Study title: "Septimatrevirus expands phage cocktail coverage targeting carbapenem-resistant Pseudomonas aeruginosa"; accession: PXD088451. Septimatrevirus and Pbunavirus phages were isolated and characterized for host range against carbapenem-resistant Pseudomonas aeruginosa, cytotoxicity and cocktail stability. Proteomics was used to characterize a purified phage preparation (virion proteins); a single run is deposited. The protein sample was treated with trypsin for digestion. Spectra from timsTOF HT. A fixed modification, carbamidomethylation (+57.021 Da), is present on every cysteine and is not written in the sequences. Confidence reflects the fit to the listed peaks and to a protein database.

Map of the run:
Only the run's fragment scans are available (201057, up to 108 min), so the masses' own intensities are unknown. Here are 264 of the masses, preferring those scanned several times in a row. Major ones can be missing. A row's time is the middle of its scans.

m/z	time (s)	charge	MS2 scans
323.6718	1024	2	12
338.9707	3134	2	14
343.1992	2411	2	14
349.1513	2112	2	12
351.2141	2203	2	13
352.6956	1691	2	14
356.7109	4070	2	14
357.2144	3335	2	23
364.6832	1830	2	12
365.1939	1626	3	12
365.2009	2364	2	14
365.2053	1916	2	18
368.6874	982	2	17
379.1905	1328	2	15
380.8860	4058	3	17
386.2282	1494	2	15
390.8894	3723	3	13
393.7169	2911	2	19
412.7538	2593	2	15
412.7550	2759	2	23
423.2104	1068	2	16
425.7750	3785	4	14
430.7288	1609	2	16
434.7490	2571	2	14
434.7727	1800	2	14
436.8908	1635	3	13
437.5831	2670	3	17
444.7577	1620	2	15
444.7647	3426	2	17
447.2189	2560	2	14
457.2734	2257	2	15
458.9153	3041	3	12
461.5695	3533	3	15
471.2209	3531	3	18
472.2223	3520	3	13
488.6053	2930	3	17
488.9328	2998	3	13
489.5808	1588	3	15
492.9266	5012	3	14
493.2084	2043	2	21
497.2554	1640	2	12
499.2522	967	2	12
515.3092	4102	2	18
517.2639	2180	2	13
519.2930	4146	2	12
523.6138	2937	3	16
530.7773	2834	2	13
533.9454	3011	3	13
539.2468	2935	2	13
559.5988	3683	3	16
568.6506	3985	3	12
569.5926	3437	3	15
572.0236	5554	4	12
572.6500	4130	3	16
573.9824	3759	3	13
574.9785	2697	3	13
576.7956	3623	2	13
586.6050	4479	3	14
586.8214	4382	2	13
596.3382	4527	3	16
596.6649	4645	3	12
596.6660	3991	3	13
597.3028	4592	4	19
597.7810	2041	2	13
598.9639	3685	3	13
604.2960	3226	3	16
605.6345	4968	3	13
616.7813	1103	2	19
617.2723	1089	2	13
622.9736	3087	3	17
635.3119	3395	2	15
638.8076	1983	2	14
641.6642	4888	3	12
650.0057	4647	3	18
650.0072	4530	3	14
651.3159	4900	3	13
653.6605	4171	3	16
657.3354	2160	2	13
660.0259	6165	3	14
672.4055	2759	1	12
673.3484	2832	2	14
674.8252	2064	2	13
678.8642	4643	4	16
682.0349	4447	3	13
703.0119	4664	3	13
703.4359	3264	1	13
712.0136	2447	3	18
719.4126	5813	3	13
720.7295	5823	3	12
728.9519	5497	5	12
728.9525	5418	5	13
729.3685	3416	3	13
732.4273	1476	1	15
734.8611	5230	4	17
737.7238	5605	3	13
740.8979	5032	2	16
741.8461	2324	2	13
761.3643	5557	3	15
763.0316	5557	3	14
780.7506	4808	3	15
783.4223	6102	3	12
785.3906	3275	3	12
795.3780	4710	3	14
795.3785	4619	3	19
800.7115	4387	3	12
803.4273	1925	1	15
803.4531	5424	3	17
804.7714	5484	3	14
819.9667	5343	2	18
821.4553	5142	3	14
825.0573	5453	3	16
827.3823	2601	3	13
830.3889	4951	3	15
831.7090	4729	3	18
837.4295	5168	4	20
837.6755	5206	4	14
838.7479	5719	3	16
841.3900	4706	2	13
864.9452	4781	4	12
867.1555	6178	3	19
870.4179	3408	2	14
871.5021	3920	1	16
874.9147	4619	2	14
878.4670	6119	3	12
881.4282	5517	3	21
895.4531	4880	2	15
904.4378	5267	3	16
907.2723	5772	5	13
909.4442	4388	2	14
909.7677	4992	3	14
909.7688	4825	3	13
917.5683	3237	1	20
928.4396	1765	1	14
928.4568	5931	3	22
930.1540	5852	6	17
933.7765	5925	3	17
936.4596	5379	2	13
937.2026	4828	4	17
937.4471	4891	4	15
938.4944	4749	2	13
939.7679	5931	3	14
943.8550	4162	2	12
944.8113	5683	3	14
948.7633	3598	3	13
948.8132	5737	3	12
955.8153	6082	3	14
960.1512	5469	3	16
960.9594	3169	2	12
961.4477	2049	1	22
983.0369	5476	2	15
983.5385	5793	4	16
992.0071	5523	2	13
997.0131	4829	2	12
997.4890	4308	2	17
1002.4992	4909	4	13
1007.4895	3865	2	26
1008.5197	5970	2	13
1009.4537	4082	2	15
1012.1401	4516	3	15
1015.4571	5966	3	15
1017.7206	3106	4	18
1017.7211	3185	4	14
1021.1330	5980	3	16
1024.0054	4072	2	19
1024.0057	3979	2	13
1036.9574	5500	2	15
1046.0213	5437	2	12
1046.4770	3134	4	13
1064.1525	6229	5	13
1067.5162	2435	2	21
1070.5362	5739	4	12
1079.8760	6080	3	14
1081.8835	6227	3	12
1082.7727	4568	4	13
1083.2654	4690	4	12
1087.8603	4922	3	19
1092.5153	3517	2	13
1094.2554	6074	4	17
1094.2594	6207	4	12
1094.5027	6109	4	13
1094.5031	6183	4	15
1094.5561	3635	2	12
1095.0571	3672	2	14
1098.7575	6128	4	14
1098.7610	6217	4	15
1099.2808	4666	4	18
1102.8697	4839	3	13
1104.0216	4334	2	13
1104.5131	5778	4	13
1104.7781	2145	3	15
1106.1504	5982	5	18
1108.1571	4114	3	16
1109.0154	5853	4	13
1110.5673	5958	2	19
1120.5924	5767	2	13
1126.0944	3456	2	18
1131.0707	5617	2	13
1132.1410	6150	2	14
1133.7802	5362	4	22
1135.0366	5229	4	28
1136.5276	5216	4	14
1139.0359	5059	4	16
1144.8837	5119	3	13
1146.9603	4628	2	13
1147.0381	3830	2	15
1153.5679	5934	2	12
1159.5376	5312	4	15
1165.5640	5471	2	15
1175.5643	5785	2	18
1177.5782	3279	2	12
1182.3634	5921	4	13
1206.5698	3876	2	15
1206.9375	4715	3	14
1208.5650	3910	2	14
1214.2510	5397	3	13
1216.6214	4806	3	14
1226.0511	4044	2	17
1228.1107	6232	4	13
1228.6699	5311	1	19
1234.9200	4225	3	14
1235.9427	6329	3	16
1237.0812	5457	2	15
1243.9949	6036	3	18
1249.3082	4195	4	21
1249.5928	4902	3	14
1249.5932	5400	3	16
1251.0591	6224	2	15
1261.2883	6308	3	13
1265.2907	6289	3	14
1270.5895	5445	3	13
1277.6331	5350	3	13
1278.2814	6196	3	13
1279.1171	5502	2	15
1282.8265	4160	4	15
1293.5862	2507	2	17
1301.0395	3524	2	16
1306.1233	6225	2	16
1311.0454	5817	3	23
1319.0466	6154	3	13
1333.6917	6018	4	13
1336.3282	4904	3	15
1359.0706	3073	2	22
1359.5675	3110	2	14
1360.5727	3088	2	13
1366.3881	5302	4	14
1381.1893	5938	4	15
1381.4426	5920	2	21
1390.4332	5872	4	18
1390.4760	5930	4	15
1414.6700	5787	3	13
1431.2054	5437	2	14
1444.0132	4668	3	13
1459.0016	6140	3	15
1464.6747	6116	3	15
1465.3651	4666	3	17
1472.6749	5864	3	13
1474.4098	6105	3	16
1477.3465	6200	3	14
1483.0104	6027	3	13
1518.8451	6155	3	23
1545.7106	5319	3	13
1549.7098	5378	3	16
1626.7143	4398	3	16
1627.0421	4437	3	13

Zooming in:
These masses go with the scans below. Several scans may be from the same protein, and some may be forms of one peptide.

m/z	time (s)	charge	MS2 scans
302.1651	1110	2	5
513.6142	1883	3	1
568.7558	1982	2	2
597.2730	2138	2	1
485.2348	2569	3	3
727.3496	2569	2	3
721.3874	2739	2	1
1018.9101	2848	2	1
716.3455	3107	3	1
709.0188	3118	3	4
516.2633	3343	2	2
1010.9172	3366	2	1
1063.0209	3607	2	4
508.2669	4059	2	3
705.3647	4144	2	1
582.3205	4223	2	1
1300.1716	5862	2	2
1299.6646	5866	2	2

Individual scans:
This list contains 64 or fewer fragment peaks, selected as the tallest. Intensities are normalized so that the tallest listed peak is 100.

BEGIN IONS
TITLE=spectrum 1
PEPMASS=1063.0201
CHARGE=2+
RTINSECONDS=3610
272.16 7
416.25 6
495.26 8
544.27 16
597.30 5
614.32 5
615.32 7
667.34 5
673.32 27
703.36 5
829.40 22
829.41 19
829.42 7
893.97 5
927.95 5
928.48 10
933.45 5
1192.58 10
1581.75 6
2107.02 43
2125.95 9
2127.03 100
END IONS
Leading candidate: IGTTASTATETYVGVEPDANK (prob. 90%)
Matched peaks:
272.16: b3
544.27: y5
614.32: b7-H2O
673.32: y6
703.36: b8
829.41: y8
928.48: y9
933.45: b10
1192.58: y11
1581.75: b16

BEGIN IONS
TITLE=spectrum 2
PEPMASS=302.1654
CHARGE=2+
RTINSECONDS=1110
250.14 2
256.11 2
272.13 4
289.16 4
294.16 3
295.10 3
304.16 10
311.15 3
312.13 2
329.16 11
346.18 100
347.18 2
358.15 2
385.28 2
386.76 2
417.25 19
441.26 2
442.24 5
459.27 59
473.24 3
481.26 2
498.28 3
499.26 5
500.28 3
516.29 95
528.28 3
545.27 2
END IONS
Leading candidate: SAVGGGR (prob. 45%) / none of these (prob. 55%)
Matched peaks:
272.13: y3-NH3
289.16: y3
329.16: y4-NH3
346.18: y4
499.26: y6-NH3
516.29: y6

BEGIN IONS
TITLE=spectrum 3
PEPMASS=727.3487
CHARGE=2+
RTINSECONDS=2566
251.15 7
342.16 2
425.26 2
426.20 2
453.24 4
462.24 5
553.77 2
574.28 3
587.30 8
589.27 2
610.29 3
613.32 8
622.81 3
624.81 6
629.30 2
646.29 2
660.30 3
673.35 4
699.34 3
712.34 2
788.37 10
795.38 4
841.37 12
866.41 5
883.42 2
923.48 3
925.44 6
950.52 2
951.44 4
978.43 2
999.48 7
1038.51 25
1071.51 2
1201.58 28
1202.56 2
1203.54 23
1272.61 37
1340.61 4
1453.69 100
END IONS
Leading candidate: LHPQHPNVDYAY (prob. 99%)
Matched peaks:
251.15: b2
426.20: PNVD internal
453.24: b8-H2O 2+
462.24: b8 2+
574.28: PQHPN internal
613.32: b5
660.30: PNVDYA internal
673.35: PQHPNV internal
841.37: y7
923.48: b8
978.43: y8
1038.51: b9
1201.58: b10
1203.54: y10
1272.61: b11
1340.61: y11
1453.69: precursor

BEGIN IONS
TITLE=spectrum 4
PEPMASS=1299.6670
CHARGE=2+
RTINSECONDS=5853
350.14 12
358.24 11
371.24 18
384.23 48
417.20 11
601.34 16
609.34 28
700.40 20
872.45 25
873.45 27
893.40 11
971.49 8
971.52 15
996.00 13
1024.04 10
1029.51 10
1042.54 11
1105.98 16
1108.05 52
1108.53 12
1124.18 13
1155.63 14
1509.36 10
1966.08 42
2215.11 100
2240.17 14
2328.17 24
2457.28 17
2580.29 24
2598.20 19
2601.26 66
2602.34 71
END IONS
Leading candidate: AAQLPQPFDSMIGSLAVGDVTEPVR (prob. 90%)
Matched peaks:
371.24: y3
384.23: b4
601.34: y5
609.34: b6
700.40: y6
872.45: y8
873.45: y17 2+
971.52: y9
1042.54: y10
1108.05: y21 2+
1155.63: y11
2215.11: y21
2328.17: y22

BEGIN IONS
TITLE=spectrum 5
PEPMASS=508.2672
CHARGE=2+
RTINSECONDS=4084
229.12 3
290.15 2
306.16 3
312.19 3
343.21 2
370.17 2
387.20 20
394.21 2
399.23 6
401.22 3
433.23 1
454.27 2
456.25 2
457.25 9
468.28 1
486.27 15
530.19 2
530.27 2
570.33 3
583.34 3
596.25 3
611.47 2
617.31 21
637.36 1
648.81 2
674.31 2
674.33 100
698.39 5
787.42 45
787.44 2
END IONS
Leading candidate: DLLGMVPDR (prob. 99%)
Matched peaks:
229.12: b2
290.15: y2
370.17: y3-NH3
387.20: y3
394.21: y7 2+
399.23: b4
401.22: LGMV internal
486.27: y4
530.27: b5
617.31: y5
674.33: y6
787.42: y7

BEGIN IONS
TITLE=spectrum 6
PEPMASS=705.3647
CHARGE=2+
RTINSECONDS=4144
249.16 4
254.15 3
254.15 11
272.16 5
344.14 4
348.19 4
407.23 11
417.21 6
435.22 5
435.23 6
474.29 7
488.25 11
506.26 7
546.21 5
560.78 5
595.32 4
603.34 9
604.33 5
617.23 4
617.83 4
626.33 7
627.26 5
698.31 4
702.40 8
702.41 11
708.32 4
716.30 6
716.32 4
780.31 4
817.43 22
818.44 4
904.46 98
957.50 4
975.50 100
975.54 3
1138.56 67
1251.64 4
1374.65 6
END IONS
Leading candidate: ASLYASDVEDVLK (prob. 99%)
Matched peaks:
254.15: b3-H2O
272.16: b3
344.14: DVE internal
407.23: a4
417.21: b4-H2O
435.23: b4
474.29: y4
488.25: y9 2+
506.26: b5
560.78: y10-H2O 2+
603.34: y5
626.33: y11 2+
702.41: y6
708.32: b7
817.43: y7
904.46: y8
957.50: y9-H2O
975.50: y9
1138.56: y10
1251.64: y11

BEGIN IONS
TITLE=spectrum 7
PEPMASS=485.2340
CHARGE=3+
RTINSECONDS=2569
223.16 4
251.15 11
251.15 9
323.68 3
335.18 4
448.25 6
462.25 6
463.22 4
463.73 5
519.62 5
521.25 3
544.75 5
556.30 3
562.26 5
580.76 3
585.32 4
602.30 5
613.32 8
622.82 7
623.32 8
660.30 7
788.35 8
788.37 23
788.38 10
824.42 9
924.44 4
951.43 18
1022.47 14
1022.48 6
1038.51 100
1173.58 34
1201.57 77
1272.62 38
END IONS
The same neutral mass as scan 3, at another charge and at about the same time. The peaks in common include that scan's b2, b5, b8 2+, b9, b10 and b11.
Leading candidate: LHPQHPNVDYAY (prob. 98%)
Matched peaks:
223.16: a2
251.15: b2
462.25: b8 2+
544.75: y9-H2O 2+
613.32: b5
660.30: PNVDYA internal
824.42: b7
1038.51: b9
1173.58: a10
1201.57: b10
1272.62: b11

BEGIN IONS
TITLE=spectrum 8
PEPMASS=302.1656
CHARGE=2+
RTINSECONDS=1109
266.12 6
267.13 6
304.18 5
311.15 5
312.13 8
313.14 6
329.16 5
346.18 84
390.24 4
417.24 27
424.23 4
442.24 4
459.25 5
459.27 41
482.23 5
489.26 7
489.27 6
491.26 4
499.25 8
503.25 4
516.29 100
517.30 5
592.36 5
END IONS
Leading candidate: no reliable match

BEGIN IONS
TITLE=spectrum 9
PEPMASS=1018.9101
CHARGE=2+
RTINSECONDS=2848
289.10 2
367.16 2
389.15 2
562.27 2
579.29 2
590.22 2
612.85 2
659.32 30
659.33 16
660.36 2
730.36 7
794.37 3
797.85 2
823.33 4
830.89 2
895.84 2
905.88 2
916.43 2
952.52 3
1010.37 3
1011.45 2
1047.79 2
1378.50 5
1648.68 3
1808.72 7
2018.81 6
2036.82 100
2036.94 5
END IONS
Leading candidate: EVCNSPDM(ox)GDWAPPSCAK (prob. 90%)
Matched peaks:
389.15: b3
562.27: y5
590.22: b5
659.32: y6
730.36: y7
895.84: y16-H2O 2+
916.43: y8
1378.50: b12
1648.68: y15
1808.72: y16
2036.82: precursor

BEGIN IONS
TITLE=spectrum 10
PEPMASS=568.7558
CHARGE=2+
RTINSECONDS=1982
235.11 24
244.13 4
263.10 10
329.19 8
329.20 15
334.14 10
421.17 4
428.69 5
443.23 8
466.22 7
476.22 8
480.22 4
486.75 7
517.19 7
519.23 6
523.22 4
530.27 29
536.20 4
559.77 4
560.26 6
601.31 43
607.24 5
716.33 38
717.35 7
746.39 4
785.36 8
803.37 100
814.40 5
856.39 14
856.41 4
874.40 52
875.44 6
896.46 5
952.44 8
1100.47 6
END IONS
Leading candidate: DFASDASNPGR (prob. 99%)
Matched peaks:
235.11: a2
263.10: b2
329.19: y3
334.14: b3
421.17: b4
428.69: y9-H2O 2+
443.23: y4
530.27: y5
536.20: b5
601.31: y6
607.24: b6
716.33: y7
785.36: y8-H2O
803.37: y8
856.39: y9-H2O
874.40: y9

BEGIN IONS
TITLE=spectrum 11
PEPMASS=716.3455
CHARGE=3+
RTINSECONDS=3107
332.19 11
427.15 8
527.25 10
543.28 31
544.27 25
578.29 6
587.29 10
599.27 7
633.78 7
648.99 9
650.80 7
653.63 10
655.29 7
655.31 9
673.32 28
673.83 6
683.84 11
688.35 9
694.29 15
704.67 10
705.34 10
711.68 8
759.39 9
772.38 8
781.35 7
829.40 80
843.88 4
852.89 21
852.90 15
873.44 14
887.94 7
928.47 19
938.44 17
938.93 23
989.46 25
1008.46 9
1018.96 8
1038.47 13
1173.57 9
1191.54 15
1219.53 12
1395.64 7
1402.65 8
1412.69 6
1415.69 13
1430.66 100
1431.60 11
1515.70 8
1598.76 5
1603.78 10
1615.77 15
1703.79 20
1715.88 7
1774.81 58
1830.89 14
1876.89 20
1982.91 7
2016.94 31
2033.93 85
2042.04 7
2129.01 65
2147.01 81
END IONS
Against scan 1, this peptide measures about 21.99 Da heavier. Shared peaks include that scan's y5, y6, y8 and y9.
Leading candidate: IGTTASTATETYVGVEPDANK, carrying a sodium ion in place of a proton (+21.982 Da) at an undetermined site (prob. 90%)
Matched peaks:
332.19: y3
527.25: y5-NH3
544.27: y5
655.31: y6-H2O
673.32: y6
772.38: y7
829.40: y8
843.88: y16-NH3 2+
928.47: y9
938.44: y18 2+
1008.46: y20-H2O 2+
1038.47: b11-H2O
1219.53: b12
1515.70: y14
1703.79: y16
1774.81: y17
1982.91: b20-H2O
2033.93: y20
2147.01: precursor

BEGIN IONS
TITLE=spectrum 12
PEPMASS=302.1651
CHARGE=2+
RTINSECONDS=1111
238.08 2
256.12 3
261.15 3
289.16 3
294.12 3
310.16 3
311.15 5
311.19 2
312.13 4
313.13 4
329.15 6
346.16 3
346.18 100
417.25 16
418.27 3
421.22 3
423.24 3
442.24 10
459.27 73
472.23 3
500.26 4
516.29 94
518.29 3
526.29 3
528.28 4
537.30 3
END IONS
Leading candidate: no peptide assigned

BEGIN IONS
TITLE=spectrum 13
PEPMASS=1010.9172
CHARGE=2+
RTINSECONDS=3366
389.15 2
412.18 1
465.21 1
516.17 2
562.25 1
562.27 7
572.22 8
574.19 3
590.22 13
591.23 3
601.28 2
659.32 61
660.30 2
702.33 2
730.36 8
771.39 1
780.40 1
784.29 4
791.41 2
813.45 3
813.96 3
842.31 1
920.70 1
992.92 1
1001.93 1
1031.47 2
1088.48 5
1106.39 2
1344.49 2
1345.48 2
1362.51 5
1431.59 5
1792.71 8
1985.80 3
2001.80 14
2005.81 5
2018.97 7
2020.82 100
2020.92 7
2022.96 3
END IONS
Relative to scan 9, the neutral mass is about 15.99 Da lighter. Recurring here: that scan's b3, b5, y5, y6 and y7. Moved by the same mass: scan 9's b12 to 1362.51, y16 to 1792.71.
Leading candidate: EVCNSPDMGDWAPPSCAK (prob. 99%)
Matched peaks:
389.15: b3
465.21: y4
562.27: y5
572.22: b5-H2O
590.22: b5
659.32: y6
730.36: y7
784.29: b7-H2O
1031.47: y9
1088.48: y10
1344.49: b12-H2O
1345.48: b12-NH3
1362.51: b12
1431.59: y13
1792.71: y16
2020.82: precursor

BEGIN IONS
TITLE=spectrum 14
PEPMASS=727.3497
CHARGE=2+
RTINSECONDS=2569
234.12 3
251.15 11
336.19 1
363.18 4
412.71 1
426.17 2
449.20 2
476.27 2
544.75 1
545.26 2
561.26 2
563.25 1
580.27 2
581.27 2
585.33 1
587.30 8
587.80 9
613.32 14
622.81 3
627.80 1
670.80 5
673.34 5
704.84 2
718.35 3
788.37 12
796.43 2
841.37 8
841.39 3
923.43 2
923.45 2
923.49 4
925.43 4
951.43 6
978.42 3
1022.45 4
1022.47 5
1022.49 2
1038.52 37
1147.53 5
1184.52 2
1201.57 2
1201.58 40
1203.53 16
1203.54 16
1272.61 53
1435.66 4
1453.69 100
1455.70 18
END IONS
Same precursor as scan 3 and at about the same time. Recurring here: scan 3's b5, b8, b9, b10, b11, y7, y8 and y10.
Leading candidate: LHPQHPNVDYAY (prob. 99%)
Matched peaks:
251.15: b2
363.18: HPQ internal
412.71: b7 2+
449.20: VDYA internal
476.27: b4
544.75: y9-H2O 2+
585.33: a5
613.32: b5
627.80: b11-H2O 2+
670.80: y11 2+
673.34: PQHPNV internal
718.35: precursor-H2O 2+
841.37: y7
923.49: b8
978.42: y8
1038.52: b9
1201.58: b10
1203.54: y10
1272.61: b11
1453.69: precursor

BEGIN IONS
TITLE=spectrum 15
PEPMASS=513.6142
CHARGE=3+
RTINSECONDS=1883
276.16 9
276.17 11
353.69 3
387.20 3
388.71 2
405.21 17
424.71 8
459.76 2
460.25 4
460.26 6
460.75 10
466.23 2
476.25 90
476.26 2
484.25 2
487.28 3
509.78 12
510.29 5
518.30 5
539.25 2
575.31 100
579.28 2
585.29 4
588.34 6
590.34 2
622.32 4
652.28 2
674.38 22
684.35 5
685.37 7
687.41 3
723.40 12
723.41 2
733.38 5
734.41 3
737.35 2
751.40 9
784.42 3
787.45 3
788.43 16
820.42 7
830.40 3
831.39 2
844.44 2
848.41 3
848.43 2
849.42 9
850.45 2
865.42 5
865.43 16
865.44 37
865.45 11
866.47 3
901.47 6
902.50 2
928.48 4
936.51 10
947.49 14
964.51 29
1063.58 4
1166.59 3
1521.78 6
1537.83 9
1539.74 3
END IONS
Leading candidate: KKTETYNVVAETR (prob. 99%)
Matched peaks:
276.17: y2
387.20: y3-H2O
405.21: y3
424.71: b7-NH3 2+
476.25: y4
487.28: b4
575.31: y5
588.34: b5
674.38: y6
723.41: a6
733.38: b6-H2O
751.40: b6
788.43: y7
848.41: b7-NH3
865.44: b7
936.51: a8
947.49: b8-NH3
964.51: b8
1063.58: b9

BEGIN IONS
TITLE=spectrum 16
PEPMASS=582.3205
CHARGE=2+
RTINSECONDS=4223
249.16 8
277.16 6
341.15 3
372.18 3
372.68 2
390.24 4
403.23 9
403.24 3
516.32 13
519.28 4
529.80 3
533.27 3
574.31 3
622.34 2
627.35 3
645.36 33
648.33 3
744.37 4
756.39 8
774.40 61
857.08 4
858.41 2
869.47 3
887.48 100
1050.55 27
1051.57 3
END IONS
Leading candidate: IYLEELVER (prob. 99%)
Matched peaks:
249.16: a2
277.16: b2
372.18: LEE internal
390.24: b3
403.23: y3
516.32: y4
519.28: b4
627.35: y5-H2O
645.36: y5
648.33: b5
756.39: y6-H2O
774.40: y6
869.47: y7-H2O
887.48: y7
1050.55: y8

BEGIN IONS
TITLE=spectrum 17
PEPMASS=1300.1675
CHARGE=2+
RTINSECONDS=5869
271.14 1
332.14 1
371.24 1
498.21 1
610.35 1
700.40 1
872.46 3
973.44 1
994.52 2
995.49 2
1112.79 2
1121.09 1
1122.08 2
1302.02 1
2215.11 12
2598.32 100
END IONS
Leading candidate: AAQLPQPFDSMIGSLAVGDVTEPVR selected as M+1 (prob. 90%)
Matched peaks:
271.14: b3
371.24: y3
700.40: y6
872.46: y8
995.49: y19 2+
2215.11: y21
2598.32: precursor

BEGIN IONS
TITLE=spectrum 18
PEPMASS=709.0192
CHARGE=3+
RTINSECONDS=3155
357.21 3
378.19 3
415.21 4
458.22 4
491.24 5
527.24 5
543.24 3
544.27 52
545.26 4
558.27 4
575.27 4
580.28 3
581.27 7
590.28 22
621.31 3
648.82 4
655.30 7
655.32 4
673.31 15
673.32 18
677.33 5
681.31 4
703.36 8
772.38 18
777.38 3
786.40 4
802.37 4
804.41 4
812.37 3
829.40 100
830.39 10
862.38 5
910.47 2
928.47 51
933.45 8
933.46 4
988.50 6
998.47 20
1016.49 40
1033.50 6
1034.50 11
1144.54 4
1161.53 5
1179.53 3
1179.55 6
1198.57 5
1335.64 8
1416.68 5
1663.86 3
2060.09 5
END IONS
Same neutral mass as scan 1, in a different charge state, but 8 min earlier. Shared peaks include scan 1's b8, b10, y5, y8 and y9.
Leading candidate: IGTTASTATETYVGVEPDANK (prob. 90%)
Matched peaks:
415.21: y8 2+
544.27: y5
655.30: y6-H2O
703.36: b8
772.38: y7
786.40: b9-H2O
804.41: b9
829.40: y8
910.47: y9-H2O
928.47: y9
933.45: b10
1016.49: b11-H2O
1034.50: b11
1179.55: b12-H2O
1335.64: b14-H2O

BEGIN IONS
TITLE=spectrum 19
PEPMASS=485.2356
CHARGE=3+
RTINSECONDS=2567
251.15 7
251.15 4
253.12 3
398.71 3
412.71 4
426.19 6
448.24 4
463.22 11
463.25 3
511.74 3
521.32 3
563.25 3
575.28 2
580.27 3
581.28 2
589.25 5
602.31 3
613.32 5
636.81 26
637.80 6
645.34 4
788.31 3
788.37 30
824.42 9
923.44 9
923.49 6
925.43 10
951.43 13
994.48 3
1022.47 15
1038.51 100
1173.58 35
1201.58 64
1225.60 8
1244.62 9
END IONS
The same neutral mass as scan 14, at another charge and at about the same time. Recurring here: scan 14's b2, b5, b7 2+, b8, b9 and b10.
Leading candidate: LHPQHPNVDYAY (prob. 99%)
Matched peaks:
251.15: b2
253.12: y2
412.71: b7 2+
613.32: b5
636.81: b11 2+
824.42: b7
923.49: b8
1038.51: b9
1173.58: a10
1201.58: b10

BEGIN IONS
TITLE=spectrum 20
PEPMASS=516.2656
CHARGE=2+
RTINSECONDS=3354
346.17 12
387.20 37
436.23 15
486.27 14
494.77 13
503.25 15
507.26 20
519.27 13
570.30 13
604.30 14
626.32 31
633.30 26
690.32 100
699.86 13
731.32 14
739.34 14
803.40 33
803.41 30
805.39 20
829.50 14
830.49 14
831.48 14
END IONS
Compared with scan 5, this peptide measures about 16.00 Da heavier. The peaks in common include scan 5's y3 and y4. Shifted by that mass: that scan's y5 to 633.30, y6 to 690.32, y7 to 803.41.
Leading candidate: DLLGM(ox)VPDR (prob. 99%)
Matched peaks:
387.20: y3
486.27: y4
507.26: precursor-H2O 2+
626.32: y6-CH4SO
633.30: y5
690.32: y6
803.41: y7

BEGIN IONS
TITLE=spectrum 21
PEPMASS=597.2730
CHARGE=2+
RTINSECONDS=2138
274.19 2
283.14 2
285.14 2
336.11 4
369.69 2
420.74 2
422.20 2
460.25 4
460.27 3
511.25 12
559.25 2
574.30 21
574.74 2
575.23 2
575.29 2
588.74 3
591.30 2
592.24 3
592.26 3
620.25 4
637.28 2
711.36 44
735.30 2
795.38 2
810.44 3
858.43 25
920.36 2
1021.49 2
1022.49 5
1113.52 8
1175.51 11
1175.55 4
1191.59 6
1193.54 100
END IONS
Leading candidate: GDYFHNGEVR (prob. 99%)
Matched peaks:
274.19: y2
285.14: FH internal
460.25: y4
511.25: y8 2+
574.30: y5
592.26: a5
620.25: b5
711.36: y6
858.43: y7
920.36: b8
1021.49: y8
1193.54: precursor

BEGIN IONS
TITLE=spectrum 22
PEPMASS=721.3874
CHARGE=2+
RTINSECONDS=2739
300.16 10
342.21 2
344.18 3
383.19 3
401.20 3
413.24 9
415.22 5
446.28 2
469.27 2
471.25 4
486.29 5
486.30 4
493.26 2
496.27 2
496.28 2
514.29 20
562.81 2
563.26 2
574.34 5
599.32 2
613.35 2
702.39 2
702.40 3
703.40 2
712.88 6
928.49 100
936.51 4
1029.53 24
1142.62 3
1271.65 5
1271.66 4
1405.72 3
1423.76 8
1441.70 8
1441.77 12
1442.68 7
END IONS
Leading candidate: AVELTPEQQATVR (prob. 99%)
Matched peaks:
300.16: b3
344.18: ELT internal
413.24: b4
446.28: y4
496.28: b5-H2O
514.29: b5
562.81: y10-H2O 2+
574.34: y5
702.39: y6
712.88: precursor-NH3 2+
928.49: y8
1029.53: y9
1142.62: y10
1271.66: y11
1441.77: precursor

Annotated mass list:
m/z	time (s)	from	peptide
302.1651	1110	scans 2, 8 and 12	SAVGGGR (only a guess)
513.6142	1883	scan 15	KKTETYNVVAETR
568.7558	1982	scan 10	DFASDASNPGR
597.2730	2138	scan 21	GDYFHNGEVR
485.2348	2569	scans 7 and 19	LHPQHPNVDYAY
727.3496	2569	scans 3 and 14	LHPQHPNVDYAY
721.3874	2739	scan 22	AVELTPEQQATVR
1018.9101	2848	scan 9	EVCNSPDM(ox)GDWAPPSCAK
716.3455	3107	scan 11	IGTTASTATETYVGVEPDANK with a sodium ion in place of a proton (+21.982 Da); the site is not settled
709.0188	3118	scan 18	IGTTASTATETYVGVEPDANK
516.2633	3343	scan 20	DLLGM(ox)VPDR
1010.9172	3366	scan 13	EVCNSPDMGDWAPPSCAK
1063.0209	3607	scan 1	IGTTASTATETYVGVEPDANK
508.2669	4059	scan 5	DLLGMVPDR
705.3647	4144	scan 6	ASLYASDVEDVLK
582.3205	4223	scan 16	IYLEELVER
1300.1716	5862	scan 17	AAQLPQPFDSMIGSLAVGDVTEPVR selected as M+1
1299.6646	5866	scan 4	AAQLPQPFDSMIGSLAVGDVTEPVR